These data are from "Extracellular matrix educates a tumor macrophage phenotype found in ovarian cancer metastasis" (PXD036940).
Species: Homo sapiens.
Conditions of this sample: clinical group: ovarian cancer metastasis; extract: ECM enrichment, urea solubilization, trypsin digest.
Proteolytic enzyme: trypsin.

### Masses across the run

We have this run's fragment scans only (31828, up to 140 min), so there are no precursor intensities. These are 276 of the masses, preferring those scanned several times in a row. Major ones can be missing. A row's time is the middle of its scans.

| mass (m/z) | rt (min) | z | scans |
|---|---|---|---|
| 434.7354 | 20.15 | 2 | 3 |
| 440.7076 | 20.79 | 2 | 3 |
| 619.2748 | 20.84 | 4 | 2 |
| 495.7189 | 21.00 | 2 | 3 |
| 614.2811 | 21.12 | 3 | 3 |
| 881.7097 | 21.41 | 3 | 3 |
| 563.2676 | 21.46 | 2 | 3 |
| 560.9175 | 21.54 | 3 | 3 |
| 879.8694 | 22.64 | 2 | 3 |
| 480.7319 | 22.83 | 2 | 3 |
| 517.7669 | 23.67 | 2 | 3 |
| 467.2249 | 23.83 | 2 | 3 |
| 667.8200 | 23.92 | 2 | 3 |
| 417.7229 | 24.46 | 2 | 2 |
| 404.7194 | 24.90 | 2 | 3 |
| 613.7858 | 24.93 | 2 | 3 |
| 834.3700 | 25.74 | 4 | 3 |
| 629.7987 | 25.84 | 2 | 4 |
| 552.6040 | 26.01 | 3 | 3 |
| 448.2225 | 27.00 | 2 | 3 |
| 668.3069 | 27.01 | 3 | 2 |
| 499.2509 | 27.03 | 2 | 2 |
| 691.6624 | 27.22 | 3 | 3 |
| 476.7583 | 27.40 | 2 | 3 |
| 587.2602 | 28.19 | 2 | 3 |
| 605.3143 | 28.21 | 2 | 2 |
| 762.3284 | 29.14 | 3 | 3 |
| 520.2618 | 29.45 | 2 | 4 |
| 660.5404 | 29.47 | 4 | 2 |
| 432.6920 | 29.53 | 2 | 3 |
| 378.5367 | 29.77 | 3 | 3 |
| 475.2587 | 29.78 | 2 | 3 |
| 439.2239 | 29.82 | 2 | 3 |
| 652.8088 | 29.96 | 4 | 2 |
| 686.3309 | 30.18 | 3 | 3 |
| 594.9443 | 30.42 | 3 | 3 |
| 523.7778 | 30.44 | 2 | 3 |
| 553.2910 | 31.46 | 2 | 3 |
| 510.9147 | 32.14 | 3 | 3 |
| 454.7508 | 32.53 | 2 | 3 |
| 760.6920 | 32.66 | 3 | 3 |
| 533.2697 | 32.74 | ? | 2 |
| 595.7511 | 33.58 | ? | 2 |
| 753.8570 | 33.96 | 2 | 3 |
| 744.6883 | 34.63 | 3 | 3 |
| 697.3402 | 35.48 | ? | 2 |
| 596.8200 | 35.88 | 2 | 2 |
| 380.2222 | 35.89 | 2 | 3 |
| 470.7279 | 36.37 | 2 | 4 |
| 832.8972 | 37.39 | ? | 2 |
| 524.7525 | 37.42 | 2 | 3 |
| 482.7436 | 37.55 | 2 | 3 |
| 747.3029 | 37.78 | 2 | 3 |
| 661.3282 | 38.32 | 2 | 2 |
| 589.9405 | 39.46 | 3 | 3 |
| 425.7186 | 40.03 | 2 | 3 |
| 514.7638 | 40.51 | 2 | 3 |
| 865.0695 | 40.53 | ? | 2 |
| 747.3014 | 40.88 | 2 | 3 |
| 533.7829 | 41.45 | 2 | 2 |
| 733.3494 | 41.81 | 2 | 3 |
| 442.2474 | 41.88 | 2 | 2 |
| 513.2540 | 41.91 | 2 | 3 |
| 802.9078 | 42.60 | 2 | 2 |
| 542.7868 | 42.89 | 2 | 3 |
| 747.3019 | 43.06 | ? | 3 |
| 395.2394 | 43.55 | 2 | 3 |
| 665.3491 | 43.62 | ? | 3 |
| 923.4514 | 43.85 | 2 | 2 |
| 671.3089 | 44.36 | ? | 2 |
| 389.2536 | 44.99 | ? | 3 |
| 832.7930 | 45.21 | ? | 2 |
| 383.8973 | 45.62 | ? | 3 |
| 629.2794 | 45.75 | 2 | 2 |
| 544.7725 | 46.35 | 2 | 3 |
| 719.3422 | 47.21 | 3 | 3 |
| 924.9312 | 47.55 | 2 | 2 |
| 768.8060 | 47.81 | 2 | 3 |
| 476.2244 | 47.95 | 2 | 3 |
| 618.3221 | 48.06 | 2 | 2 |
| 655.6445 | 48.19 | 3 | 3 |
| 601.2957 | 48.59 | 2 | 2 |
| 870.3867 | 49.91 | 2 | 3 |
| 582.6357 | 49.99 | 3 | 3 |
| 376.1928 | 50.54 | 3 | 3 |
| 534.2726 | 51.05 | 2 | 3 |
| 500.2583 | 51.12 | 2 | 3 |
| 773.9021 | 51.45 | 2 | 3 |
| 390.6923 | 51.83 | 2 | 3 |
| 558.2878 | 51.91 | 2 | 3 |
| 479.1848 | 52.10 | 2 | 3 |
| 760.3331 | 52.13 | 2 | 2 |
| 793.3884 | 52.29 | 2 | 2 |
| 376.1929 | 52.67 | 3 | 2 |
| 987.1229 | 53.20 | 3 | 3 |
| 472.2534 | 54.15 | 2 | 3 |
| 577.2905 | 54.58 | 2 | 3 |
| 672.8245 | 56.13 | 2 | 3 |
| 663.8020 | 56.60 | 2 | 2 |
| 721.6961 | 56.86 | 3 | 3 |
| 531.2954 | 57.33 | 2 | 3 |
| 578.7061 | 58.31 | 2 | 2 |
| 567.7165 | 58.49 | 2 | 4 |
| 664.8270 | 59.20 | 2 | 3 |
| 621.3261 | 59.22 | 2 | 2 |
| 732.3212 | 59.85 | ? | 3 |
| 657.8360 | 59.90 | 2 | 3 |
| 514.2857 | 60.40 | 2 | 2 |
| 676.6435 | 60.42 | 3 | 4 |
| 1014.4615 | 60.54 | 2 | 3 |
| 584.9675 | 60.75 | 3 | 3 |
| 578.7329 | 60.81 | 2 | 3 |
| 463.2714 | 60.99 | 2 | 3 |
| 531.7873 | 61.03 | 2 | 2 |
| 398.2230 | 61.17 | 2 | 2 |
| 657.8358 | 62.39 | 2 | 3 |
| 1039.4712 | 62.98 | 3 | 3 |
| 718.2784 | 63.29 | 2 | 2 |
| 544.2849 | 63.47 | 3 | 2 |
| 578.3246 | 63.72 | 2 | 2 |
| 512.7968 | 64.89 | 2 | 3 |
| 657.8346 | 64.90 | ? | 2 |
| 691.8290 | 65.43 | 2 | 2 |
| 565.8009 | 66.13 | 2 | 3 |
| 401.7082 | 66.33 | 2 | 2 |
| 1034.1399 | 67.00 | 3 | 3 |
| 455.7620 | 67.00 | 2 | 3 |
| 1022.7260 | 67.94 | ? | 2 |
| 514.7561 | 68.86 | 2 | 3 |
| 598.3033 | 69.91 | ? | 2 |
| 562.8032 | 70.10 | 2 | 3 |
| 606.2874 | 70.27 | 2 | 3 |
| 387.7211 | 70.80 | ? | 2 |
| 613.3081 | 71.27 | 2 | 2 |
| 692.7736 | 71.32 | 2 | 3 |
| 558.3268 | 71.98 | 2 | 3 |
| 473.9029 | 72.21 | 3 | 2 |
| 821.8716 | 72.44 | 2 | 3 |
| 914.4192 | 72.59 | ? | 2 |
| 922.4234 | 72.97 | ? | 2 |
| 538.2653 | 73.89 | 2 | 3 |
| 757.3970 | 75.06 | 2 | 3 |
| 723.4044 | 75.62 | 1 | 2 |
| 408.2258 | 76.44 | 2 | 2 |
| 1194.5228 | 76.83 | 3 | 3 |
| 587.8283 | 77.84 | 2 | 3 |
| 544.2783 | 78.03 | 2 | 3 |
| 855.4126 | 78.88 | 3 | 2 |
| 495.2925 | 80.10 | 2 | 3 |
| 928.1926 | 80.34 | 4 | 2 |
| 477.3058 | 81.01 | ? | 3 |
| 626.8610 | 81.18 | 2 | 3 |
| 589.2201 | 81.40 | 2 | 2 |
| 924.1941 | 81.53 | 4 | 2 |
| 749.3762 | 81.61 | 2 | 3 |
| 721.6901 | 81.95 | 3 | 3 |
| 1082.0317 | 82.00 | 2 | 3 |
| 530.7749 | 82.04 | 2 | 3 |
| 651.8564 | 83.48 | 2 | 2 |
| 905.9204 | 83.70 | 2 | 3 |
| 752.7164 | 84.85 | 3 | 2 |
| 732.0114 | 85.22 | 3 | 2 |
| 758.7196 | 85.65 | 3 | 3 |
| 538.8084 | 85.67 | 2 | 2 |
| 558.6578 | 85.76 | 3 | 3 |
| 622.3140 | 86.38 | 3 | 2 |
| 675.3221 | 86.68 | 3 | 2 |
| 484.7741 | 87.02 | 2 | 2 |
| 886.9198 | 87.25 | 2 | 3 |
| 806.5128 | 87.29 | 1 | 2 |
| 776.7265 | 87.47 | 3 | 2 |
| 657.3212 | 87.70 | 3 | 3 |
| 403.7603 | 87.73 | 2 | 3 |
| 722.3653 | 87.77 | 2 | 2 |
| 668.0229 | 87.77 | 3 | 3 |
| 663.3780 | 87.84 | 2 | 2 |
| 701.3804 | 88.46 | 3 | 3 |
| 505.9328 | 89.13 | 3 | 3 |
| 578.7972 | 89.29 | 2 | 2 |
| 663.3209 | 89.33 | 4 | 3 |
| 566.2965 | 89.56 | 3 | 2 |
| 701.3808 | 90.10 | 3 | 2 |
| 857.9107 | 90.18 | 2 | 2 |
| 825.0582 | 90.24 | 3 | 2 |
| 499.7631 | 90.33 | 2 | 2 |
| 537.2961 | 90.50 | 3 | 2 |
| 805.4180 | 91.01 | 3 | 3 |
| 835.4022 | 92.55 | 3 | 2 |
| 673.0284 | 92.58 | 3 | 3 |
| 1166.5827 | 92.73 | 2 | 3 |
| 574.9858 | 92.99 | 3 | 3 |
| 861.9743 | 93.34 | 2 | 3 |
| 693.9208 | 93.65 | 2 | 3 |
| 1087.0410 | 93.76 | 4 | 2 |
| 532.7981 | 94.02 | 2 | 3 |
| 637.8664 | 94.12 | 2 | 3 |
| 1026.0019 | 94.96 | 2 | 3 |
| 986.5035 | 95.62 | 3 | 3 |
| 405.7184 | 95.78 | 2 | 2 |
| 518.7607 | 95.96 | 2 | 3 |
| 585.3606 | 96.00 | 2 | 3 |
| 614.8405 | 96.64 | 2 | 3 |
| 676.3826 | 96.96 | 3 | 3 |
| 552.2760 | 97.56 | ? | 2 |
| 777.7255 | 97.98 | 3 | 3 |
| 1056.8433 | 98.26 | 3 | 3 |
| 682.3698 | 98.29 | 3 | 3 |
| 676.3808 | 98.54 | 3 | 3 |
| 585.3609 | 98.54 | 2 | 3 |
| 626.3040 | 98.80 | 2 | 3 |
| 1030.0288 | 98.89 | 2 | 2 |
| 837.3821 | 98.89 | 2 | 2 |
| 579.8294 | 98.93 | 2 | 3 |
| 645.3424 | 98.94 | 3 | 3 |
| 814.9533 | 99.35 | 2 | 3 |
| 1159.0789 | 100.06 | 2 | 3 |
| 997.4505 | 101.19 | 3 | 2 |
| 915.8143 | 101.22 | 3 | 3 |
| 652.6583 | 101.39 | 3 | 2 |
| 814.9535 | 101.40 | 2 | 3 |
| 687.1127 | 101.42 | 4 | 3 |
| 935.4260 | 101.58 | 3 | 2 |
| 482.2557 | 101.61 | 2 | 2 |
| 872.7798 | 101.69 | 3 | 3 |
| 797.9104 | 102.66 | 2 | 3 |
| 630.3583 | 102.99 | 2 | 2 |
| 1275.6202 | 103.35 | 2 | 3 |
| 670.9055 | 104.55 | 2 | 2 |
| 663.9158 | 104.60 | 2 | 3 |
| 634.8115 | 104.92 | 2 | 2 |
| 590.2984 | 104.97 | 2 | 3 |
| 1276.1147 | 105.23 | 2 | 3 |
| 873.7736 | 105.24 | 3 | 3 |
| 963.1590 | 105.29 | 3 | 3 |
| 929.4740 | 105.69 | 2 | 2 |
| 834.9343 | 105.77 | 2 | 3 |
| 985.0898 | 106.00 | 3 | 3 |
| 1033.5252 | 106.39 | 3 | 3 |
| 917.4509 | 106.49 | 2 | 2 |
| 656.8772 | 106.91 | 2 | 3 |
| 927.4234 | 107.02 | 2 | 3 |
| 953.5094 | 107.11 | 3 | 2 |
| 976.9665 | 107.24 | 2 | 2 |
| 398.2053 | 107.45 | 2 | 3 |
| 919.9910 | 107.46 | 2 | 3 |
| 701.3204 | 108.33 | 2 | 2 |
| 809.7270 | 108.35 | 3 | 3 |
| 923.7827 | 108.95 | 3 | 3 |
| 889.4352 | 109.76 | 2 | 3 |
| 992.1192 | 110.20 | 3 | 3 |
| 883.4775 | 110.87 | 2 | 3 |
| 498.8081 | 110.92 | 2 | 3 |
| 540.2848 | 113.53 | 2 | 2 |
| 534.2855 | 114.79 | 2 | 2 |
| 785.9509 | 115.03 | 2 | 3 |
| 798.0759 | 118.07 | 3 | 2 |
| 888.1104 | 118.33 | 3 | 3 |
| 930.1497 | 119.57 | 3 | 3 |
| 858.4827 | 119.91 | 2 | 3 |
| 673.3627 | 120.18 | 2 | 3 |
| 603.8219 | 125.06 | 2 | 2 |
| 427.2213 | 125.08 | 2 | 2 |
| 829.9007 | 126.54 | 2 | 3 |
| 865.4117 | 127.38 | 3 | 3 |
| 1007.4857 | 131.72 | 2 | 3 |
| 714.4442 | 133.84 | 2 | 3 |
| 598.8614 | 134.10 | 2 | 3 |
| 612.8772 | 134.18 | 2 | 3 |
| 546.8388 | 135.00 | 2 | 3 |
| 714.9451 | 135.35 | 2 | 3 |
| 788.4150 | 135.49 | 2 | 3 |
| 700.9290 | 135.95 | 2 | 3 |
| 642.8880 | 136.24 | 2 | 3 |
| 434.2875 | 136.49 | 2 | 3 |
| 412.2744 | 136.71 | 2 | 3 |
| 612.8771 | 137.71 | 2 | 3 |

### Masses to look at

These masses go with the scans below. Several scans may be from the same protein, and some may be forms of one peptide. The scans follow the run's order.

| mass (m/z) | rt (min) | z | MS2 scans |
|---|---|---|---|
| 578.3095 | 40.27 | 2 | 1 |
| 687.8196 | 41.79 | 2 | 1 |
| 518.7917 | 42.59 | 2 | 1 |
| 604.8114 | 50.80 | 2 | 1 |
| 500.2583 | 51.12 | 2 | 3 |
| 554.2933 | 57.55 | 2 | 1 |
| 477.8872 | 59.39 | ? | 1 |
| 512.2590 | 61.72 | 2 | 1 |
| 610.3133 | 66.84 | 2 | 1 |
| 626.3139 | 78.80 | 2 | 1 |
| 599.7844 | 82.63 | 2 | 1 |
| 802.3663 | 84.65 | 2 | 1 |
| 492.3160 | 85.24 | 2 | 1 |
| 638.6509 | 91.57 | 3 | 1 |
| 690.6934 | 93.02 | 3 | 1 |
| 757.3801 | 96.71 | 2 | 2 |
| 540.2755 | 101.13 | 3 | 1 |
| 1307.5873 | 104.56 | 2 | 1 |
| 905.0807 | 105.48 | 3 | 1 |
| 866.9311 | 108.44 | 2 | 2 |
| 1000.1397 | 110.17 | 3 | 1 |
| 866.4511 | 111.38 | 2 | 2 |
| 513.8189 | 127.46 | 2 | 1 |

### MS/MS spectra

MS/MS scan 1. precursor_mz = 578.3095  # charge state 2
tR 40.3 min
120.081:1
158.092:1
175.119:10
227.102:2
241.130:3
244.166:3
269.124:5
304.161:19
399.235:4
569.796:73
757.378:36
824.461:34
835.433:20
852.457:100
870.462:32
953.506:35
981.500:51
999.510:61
First choice: RELPNIEER
Assignment confidence: 99%
Fragment matches:
158.092 y1-NH3+
175.119 y1+
269.124 b2-NH3+
304.161 y2+
399.235 b3+
569.796 prec-NH3++
757.378 y6+
824.461 a7+
835.433 b7-NH3+
852.457 b7+
870.462 y7+
953.506 a8+
981.500 b8+
999.510 y8+

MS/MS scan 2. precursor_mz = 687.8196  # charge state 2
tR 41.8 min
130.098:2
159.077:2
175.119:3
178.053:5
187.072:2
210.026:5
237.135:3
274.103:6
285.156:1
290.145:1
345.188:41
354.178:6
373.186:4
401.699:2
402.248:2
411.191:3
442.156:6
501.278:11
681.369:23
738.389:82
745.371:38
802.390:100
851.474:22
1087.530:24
First choice: GETGDLGPM[+15.9949]GVP[+15.9949]GR
Assignment confidence: 50%
Could also be: GETGDLGP[+15.9949]MGVP[+15.9949]GR - 25%
Fragment matches (best match):
159.077 a2+
175.119 y1+
187.072 b2+
274.103 int TGD
345.188 y3+
373.186 y7++
401.699 y8++
442.156 b5-H2O+
501.278 y5+
681.369 y7-CH4SO+
738.389 y8-CH4SO+
745.371 y7+
802.390 y8+
851.474 y9-CH4SO+
1087.530 y11+

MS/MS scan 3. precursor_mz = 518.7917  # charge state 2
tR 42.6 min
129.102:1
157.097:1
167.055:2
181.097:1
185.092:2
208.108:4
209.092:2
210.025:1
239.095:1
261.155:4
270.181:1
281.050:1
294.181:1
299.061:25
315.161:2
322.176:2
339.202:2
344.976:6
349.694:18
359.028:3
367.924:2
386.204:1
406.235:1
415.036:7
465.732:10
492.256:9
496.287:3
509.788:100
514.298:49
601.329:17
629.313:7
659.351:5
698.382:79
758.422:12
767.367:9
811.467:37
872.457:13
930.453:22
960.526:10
First choice: QPLPSPGVGGK
Assignment confidence: 99%
Fragment matches:
129.102 y1-H2O+
157.097 int GV
185.092 int PS
208.108 b2-H2O+
209.092 b2-NH3+
261.155 y3+
322.176 b3-NH3+
339.202 b3+
349.694 y8++
406.235 y9++
509.788 prec-H2O++
514.298 y6+
601.329 y7+
659.351 b7-H2O+
698.382 y8+
758.422 b8-H2O+
811.467 y9+
872.457 b10-H2O+

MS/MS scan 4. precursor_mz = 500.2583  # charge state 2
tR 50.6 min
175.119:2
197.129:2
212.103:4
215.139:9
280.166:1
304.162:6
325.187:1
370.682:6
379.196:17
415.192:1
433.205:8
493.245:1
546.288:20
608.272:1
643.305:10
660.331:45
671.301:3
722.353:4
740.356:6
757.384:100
Compared with scan 1, this peptide measures about 156.10 Da lighter. Shared peaks include that scan's y1+, y2+ and y6+.
First choice: ELPNIEER
Assignment confidence: 99%
Fragment matches:
175.119 y1+
212.103 int PN
215.139 a2+
304.162 y2+
325.187 int LPN
370.682 y6-NH3++
379.196 y6++
415.192 y3-H2O+
433.205 y3+
546.288 y4+
643.305 y5-NH3+
660.331 y5+
740.356 y6-NH3+
757.384 y6+

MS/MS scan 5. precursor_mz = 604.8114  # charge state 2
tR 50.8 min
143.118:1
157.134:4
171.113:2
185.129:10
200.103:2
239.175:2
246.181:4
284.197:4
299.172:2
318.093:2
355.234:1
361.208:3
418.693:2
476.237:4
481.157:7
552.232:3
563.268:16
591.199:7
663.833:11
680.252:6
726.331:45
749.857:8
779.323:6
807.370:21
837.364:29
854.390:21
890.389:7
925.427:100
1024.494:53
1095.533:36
First choice: IAVAQYSDDVK
Assignment confidence: 99%
Fragment matches:
143.118 int AV-CO
157.134 a2+
171.113 int AV
185.129 b2+
200.103 int AQ
246.181 y2+
284.197 b3+
299.172 int VAQ
318.093 int SDD
355.234 b4+
361.208 y3+
418.693 y7-H2O++
476.237 y4+
481.157 int YSDD
563.268 y5+
726.331 y6+
837.364 y7-NH3+
854.390 y7+
925.427 y8+
1024.494 y9+
1095.533 y10+

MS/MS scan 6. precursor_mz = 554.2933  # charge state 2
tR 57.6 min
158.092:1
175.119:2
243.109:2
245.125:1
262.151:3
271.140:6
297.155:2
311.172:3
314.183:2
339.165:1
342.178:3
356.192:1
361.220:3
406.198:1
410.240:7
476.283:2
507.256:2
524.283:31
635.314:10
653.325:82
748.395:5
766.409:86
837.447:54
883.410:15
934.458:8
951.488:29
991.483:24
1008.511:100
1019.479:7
First choice: VGNALEYVSR
Assignment confidence: 99%
Fragment matches:
158.092 y1-NH3+
175.119 y1+
243.109 int GNA
245.125 y2-NH3+
262.151 y2+
271.140 b3+
314.183 a4+
342.178 b4+
356.192 int GNAL
361.220 y3+
406.198 int LEY
507.256 y4-NH3+
524.283 y4+
635.314 y5-H2O+
653.325 y5+
748.395 y6-H2O+
766.409 y6+
837.447 y7+
934.458 y8-NH3+
951.488 y8+
991.483 y9-NH3+
1008.511 y9+

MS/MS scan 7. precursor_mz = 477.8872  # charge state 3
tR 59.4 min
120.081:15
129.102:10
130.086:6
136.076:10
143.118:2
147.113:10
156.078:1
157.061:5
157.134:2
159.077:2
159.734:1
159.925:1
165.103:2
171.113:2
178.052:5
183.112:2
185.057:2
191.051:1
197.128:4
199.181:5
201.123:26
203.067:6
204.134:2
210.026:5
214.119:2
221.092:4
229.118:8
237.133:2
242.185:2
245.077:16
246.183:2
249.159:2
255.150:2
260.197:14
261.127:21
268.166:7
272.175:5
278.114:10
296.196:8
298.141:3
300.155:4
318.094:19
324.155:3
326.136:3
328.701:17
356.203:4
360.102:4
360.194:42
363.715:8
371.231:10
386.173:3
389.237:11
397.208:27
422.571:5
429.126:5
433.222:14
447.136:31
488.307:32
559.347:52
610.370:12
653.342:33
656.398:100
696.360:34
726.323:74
First choice: SDDEVDDPAVELK
Assignment confidence: 99%
Fragment matches:
129.102 y1-H2O+
130.086 y1-NH3+
143.118 int AV-CO
147.113 y1+
171.113 int AV
185.057 b2-H2O+
201.123 int EV-CO
203.067 b2+
229.118 int EV
242.185 y2-H2O+
245.077 int DE
260.197 y2+
268.166 int PAV
300.155 int AVE
318.094 b3+
328.701 y6++
360.102 int DDE
371.231 y3-H2O+
389.237 y3+
397.208 int PAVE
429.126 b4-H2O+
447.136 b4+
488.307 y4+
559.347 y5+
656.398 y6+

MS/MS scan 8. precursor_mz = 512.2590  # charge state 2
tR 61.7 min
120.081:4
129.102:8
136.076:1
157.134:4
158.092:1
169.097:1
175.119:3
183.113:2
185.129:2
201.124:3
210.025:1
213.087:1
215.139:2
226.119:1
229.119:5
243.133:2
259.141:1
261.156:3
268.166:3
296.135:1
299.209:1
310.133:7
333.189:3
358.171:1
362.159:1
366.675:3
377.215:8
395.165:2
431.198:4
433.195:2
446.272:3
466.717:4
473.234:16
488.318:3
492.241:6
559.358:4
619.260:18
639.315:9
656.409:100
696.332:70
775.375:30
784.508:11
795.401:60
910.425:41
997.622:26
First choice: LDVGFDTTR
Assignment confidence: 99%
Fragment matches:
120.081 immonium F
158.092 y1-NH3+
175.119 y1+
201.124 a2+
229.119 b2+
259.141 y2-NH3+
377.215 y3+
492.241 y4+
639.315 y5+
696.332 y6+
795.401 y7+
910.425 y8+

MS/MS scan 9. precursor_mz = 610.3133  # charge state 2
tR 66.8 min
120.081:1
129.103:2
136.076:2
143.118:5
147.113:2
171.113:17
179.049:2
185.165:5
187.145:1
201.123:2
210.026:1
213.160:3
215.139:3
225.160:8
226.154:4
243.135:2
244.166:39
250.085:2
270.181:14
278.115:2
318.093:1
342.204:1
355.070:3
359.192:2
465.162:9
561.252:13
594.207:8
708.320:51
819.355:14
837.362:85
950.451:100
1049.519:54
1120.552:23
First choice: VAVIQ[+0.9840]FSDDPK
Assignment confidence: 99%
Fragment matches:
120.081 immonium F
129.103 y1-H2O+
143.118 a2+
147.113 y1+
171.113 b2+
185.165 int VI-CO
213.160 int VI
215.139 int IQ[+0.9840]-CO
226.154 y2-H2O+
243.135 int IQ[+0.9840]
244.166 y2+
270.181 b3+
318.093 int SDD
342.204 int VIQ[+0.9840]
359.192 y3+
465.162 int FSDD
561.252 y5+
708.320 y6+
819.355 y7-H2O+
837.362 y7+
950.451 y8+
1049.519 y9+
1120.552 y10+

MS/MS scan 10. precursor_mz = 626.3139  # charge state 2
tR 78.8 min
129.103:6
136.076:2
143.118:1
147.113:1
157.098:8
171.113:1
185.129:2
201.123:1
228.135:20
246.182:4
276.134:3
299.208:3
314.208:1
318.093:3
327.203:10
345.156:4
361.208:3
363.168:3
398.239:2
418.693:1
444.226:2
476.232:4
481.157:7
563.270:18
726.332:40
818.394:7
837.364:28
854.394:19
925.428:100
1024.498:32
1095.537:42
Relative to scan 5, the neutral mass is about 43.00 Da heavier. Shared peaks include scan 5's y3+, y4+, y5+, y6+, y7+, y8+, y9+ and y10+. Moved by the same mass: scan 5's b2+ to 228.135, b3+ to 327.203, b4+ to 398.239.
First choice: [+43.0058]-IAVAQYSDDVK
Assignment confidence: 80%
Fragment matches:
129.103 a1+
136.076 immonium Y
143.118 int AV-CO
147.113 y1+
157.098 b1+
171.113 int AV
228.135 b2+
246.182 y2+
299.208 a3+
318.093 int SDD
327.203 b3+
361.208 y3+
363.168 int AQY
398.239 b4+
418.693 y7-H2O++
476.232 y4+
481.157 int YSDD
563.270 y5+
726.332 y6+
837.364 y7-NH3+
854.394 y7+
925.428 y8+
1024.498 y9+
1095.537 y10+

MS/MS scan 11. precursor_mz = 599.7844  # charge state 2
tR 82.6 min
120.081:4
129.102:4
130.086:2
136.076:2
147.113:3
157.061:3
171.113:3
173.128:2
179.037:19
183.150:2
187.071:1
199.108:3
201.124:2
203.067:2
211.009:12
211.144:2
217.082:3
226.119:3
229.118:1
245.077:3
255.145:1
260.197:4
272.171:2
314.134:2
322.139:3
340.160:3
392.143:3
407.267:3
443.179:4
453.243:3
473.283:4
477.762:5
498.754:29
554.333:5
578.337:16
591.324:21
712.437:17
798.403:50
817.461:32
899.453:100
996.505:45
First choice: SDPTDEFFLK
Assignment confidence: 99%
Fragment matches:
120.081 immonium F
129.102 y1-H2O+
130.086 y1-NH3+
147.113 y1+
171.113 int PT-CO
199.108 int PT
203.067 b2+
217.082 int TD
245.077 int DE
260.197 y2+
314.134 int DPT
392.143 int DEF
407.267 y3+
443.179 int PTDE
498.754 y8++
554.333 y4+
798.403 y6+
899.453 y7+
996.505 y8+

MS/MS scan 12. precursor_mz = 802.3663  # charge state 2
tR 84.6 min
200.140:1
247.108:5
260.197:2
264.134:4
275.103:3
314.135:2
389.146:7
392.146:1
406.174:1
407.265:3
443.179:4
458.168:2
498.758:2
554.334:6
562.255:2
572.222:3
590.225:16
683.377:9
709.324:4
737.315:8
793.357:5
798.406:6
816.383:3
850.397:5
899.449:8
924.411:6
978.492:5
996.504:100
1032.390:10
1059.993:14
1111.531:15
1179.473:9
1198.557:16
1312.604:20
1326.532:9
Compared with scan 11, this peptide measures about 405.16 Da heavier. Recurring here: that scan's y2+, y3+, y4+, y6+, y7+, y8+ and y8++.
First choice: QYNSDPTDEFFLK
Assignment confidence: 99%
Fragment matches:
260.197 y2+
264.134 a2+
275.103 b2-NH3+
314.135 int DPT
389.146 b3-NH3+
392.146 int DEF
406.174 b3+
407.265 y3+
443.179 int PTDE
498.758 y8++
554.334 y4+
590.225 b5-H2O+
683.377 y5+
737.315 int PTDEFF
793.357 prec-H2O++
798.406 y6+
899.449 y7+
978.492 y8-H2O+
996.504 y8+
1032.390 b9-H2O+
1111.531 y9+
1198.557 y10+
1312.604 y11+
1326.532 b11-H2O+

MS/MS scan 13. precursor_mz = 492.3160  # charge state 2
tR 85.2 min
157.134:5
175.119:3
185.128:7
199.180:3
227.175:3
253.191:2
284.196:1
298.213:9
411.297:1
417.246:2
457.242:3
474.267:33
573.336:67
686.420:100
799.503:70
First choice: ALILVGLER
Assignment confidence: 99%
Fragment matches:
157.134 a2+
175.119 y1+
185.128 b2+
199.180 int LI-CO
227.175 int LI
298.213 b3+
411.297 b4+
417.246 y3+
457.242 y4-NH3+
474.267 y4+
573.336 y5+
686.420 y6+
799.503 y7+

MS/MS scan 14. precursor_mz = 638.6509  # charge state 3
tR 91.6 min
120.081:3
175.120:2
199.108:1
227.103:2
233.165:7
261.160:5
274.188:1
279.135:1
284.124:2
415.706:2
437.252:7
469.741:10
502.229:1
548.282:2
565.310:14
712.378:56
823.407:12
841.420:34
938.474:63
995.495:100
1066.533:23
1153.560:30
First choice: FLIDGSQSAGPEFQYVR
Assignment confidence: 99%
Fragment matches:
120.081 immonium F
175.120 y1+
199.108 int PE-CO
227.103 int PE
233.165 a2+
261.160 b2+
274.188 y2+
284.124 int GPE
437.252 y3+
469.741 y7++
502.229 int PEFQ
548.282 y4-NH3+
565.310 y4+
712.378 y5+
823.407 y6-H2O+
841.420 y6+
938.474 y7+
995.495 y8+
1066.533 y9+
1153.560 y10+

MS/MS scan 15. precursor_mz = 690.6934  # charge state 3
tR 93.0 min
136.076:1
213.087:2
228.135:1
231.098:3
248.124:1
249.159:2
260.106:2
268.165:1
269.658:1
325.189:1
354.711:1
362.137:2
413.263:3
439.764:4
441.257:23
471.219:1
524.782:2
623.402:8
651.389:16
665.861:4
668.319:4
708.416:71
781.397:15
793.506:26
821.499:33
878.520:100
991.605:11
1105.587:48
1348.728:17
First choice: RGGAVPIGIGIGNADITEMQT
Assignment confidence: 90%
Fragment matches:
228.135 int GAV
231.098 y2-NH3+
248.124 y2+
260.106 int MQ
268.165 int AVP
269.658 b6++
325.189 int GAVP
354.711 b8++
362.137 y3-NH3+
413.263 a5+
439.764 b10++
441.257 b5+
623.402 a7+
651.389 b7+
665.861 b15-H2O++
708.416 b8+
793.506 a9+
821.499 b9+
878.520 b10+
991.605 b11+
1348.728 b15+

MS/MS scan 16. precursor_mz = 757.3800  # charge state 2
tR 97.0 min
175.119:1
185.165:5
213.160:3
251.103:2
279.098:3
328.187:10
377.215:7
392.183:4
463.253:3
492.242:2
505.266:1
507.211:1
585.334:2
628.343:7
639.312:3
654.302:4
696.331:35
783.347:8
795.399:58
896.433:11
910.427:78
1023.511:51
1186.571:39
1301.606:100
Relative to scan 8, the neutral mass is about 490.24 Da heavier. Recurring here: scan 8's y1+, y3+, y4+, y5+, y6+, y7+ and y8+.
First choice: LVDYLDVGFDTTR
Assignment confidence: 99%
Fragment matches:
175.119 y1+
185.165 a2+
213.160 b2+
251.103 int DY-CO
279.098 int DY
328.187 b3+
377.215 y3+
392.183 int DYL
492.242 y4+
507.211 int DYLD
639.312 y5+
696.331 y6+
795.399 y7+
910.427 y8+
1023.511 y9+
1186.571 y10+
1301.606 y11+

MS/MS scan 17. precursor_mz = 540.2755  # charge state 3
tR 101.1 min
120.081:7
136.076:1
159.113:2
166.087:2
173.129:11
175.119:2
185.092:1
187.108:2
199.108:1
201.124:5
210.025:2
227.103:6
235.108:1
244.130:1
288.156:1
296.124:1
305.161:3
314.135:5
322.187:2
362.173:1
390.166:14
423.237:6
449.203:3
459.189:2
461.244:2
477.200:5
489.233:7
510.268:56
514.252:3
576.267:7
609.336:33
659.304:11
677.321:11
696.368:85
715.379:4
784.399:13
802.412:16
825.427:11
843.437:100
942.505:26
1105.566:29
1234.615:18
First choice: SLSPEYVFSVSTFR
Assignment confidence: 99%
Fragment matches:
120.081 immonium F
136.076 immonium Y
159.113 int SV-CO
173.129 a2+
175.119 y1+
185.092 int SP
187.108 int SV
199.108 int PE-CO
201.124 b2+
227.103 int PE
235.108 int FS
288.156 b3+
296.124 int SPE-H2O
305.161 y2-NH3+
314.135 int SPE
322.187 y2+
390.166 int PEY
423.237 y3+
477.200 int SPEY
489.233 int PEYV
510.268 y4+
514.252 b5+
609.336 y5+
659.304 b6-H2O+
677.321 b6+
696.368 y6+
825.427 y7-H2O+
843.437 y7+
942.505 y8+
1105.566 y9+
1234.615 y10+

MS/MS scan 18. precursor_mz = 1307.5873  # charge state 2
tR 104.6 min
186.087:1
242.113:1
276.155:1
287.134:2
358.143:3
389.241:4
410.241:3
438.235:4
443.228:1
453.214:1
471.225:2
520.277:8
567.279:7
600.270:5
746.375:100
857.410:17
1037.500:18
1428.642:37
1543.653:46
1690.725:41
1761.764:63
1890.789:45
First choice: ANTPSGPVEAFDFDEYQPEMLEK
Assignment confidence: 99%
Fragment matches:
186.087 b2+
242.113 int PSG
276.155 y2+
287.134 b3+
358.143 int PEM
389.241 y3+
438.235 int PSGPV
453.214 b5-H2O+
471.225 b5+
520.277 y4+
567.279 int PSGPVE
600.270 int PEMLE
746.375 y6+
857.410 y7-NH3+
1037.500 y8+
1428.642 y11+
1543.653 y12+
1690.725 y13+
1761.764 y14+
1890.789 y15+

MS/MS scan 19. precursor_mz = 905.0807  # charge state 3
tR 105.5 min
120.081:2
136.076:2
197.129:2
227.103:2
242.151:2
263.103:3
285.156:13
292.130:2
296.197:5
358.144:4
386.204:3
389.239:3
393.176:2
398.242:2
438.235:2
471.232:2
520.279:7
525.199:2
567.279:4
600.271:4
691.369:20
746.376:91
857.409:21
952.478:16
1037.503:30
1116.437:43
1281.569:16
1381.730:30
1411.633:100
Against scan 18, the neutral mass is about 99.06 Da heavier. Shared peaks include scan 18's y3+, y4+, y6+ and y8+. Moved by the same mass: that scan's b3+ to 386.204 (b4+ here).
First choice: VANTPSGPVEAFDFDEYQPEMLEK
Assignment confidence: 90%
Fragment matches:
120.081 immonium F
136.076 immonium Y
197.129 int PV
227.103 int PE
263.103 int FD
285.156 b3+
292.130 int YQ
358.144 int PEM
386.204 b4+
389.239 y3+
438.235 int PSGPV
520.279 y4+
525.199 int FDFD
567.279 int PSGPVE
600.271 int PEMLE
746.376 y6+
857.409 y7-NH3+
952.478 b10+
1037.503 y8+
1281.569 y10+

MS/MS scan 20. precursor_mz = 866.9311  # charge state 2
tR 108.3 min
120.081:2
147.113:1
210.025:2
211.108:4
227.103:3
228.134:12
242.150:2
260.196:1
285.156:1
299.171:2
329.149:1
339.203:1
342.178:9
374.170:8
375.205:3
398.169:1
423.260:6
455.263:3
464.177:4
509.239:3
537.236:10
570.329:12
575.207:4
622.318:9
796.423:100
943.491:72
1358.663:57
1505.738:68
First choice: VQFSNDVFPEFYLK
Assignment confidence: 99%
Fragment matches:
120.081 immonium F
147.113 y1+
211.108 b2-NH3+
227.103 int PE
228.134 b2+
260.196 y2+
374.170 int FPE
375.205 b3+
423.260 y3+
464.177 int FSND
537.236 int PEFY
570.329 y4+
796.423 y6+
943.491 y7+
1358.663 y11+
1505.738 y12+

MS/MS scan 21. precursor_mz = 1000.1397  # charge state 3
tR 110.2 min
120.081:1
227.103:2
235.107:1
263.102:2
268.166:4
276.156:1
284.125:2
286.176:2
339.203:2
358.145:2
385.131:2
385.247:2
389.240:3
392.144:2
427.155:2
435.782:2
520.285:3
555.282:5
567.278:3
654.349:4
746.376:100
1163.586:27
Against scan 19, this peptide measures about 285.18 Da heavier. Recurring here: scan 19's y3+, y4+ and y6+.
First choice: VSVVANTPSGPVEAFDFDEYQPEMLEK
Assignment confidence: 60%
Fragment matches:
120.081 immonium F
227.103 int PE
235.107 int FD-CO
263.102 int FD
268.166 b3-H2O+
276.156 y2+
286.176 b3+
358.145 int PEM
385.247 b4+
389.240 y3+
392.144 int FDE
520.285 y4+
567.278 int PSGPVE
654.349 b7-NH3+
746.376 y6+

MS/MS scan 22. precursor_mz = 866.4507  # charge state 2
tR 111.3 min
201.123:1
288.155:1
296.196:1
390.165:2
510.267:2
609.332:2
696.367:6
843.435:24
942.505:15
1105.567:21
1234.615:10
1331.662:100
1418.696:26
Compared with scan 17, this peptide measures about 113.08 Da heavier. Recurring here: scan 17's y4+, y5+, y6+, y7+, y8+, y9+ and y10+.
First choice: ISLSPEYVFSVSTFR
Assignment confidence: 99%
Fragment matches:
201.123 b2+
288.155 int SLS
296.196 b3-H2O+
390.165 int PEY
510.267 y4+
609.332 y5+
696.367 y6+
843.435 y7+
942.505 y8+
1105.567 y9+
1234.615 y10+
1331.662 y11+
1418.696 y12+

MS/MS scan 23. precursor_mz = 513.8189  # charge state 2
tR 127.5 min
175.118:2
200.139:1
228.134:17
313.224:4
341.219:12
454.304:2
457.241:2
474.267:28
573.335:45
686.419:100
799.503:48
Relative to scan 13, this peptide measures about 43.01 Da heavier. Shared peaks include scan 13's y1+, y4+, y5+, y6+ and y7+. Moved by the same mass: scan 13's b2+ to 228.134, b3+ to 341.219, b4+ to 454.304.
First choice: [+43.0058]-ALILVGLER
Assignment confidence: 85%
Fragment matches:
175.118 y1+
200.139 a2+
228.134 b2+
313.224 a3+
341.219 b3+
454.304 b4+
457.241 y4-NH3+
474.267 y4+
573.335 y5+
686.419 y6+
799.503 y7+

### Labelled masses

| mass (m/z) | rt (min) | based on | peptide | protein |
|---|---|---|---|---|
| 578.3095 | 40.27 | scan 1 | RELPNIEER | COL6A3 |
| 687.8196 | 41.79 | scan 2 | GETGDLGPM[+15.9949]GVP[+15.9949]GR (only a guess) | COL6A3, if the peptide is right |
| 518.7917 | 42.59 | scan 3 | QPLPSPGVGGK | COL6A3 |
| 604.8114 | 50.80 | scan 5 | IAVAQYSDDVK | COL6A3 |
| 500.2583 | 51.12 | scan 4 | ELPNIEER | COL6A3 |
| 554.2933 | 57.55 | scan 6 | VGNALEYVSR | COL6A3 |
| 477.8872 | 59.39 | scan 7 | SDDEVDDPAVELK | COL6A3 |
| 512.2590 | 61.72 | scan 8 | LDVGFDTTR | COL6A3 |
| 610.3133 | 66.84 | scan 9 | VAVIQ[+0.9840]FSDDPK | COL6A3 |
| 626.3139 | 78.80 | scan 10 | [+43.0058]-IAVAQYSDDVK (uncertain) | COL6A3, if the peptide is right |
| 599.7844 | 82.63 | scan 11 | SDPTDEFFLK | COL6A3 |
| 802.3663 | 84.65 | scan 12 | QYNSDPTDEFFLK | COL6A3 |
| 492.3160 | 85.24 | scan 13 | ALILVGLER | COL6A3 |
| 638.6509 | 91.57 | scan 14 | FLIDGSQSAGPEFQYVR | COL6A3 |
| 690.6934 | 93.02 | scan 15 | RGGAVPIGIGIGNADITEMQT | COL6A3 |
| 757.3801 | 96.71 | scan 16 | LVDYLDVGFDTTR | COL6A3 |
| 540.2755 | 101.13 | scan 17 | SLSPEYVFSVSTFR | COL6A3 |
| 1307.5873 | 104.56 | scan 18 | ANTPSGPVEAFDFDEYQPEMLEK | COL6A3 |
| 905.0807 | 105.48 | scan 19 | VANTPSGPVEAFDFDEYQPEMLEK | COL6A3 |
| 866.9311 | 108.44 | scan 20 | VQFSNDVFPEFYLK | COL6A3 |
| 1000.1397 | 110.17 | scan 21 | VSVVANTPSGPVEAFDFDEYQPEMLEK (uncertain) | COL6A3, if the peptide is right |
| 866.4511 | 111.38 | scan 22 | ISLSPEYVFSVSTFR | COL6A3 |
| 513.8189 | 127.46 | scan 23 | [+43.0058]-ALILVGLER | COL6A3 |

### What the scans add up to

- Scans 1, 3, 4, 5, 6, 7, 8, 9, 11, 12, 13, 14, 15, 16, 17, 18, 19, 20, 22 and 23: 19 peptides of Collagen alpha-3(VI) chain (COL6A3, P12111). These scans cover residues 875-885, 1157-1177, 1221-1231, 1236-1252, 1258-1281, 1312-1321, 1348-1360, 1381-1395, 1478-1491, 1600-1608, 1682-1694, 1890-1913 and 1976-1984 of its 3177 residues. Scans 2, 10 and 21 may belong here too.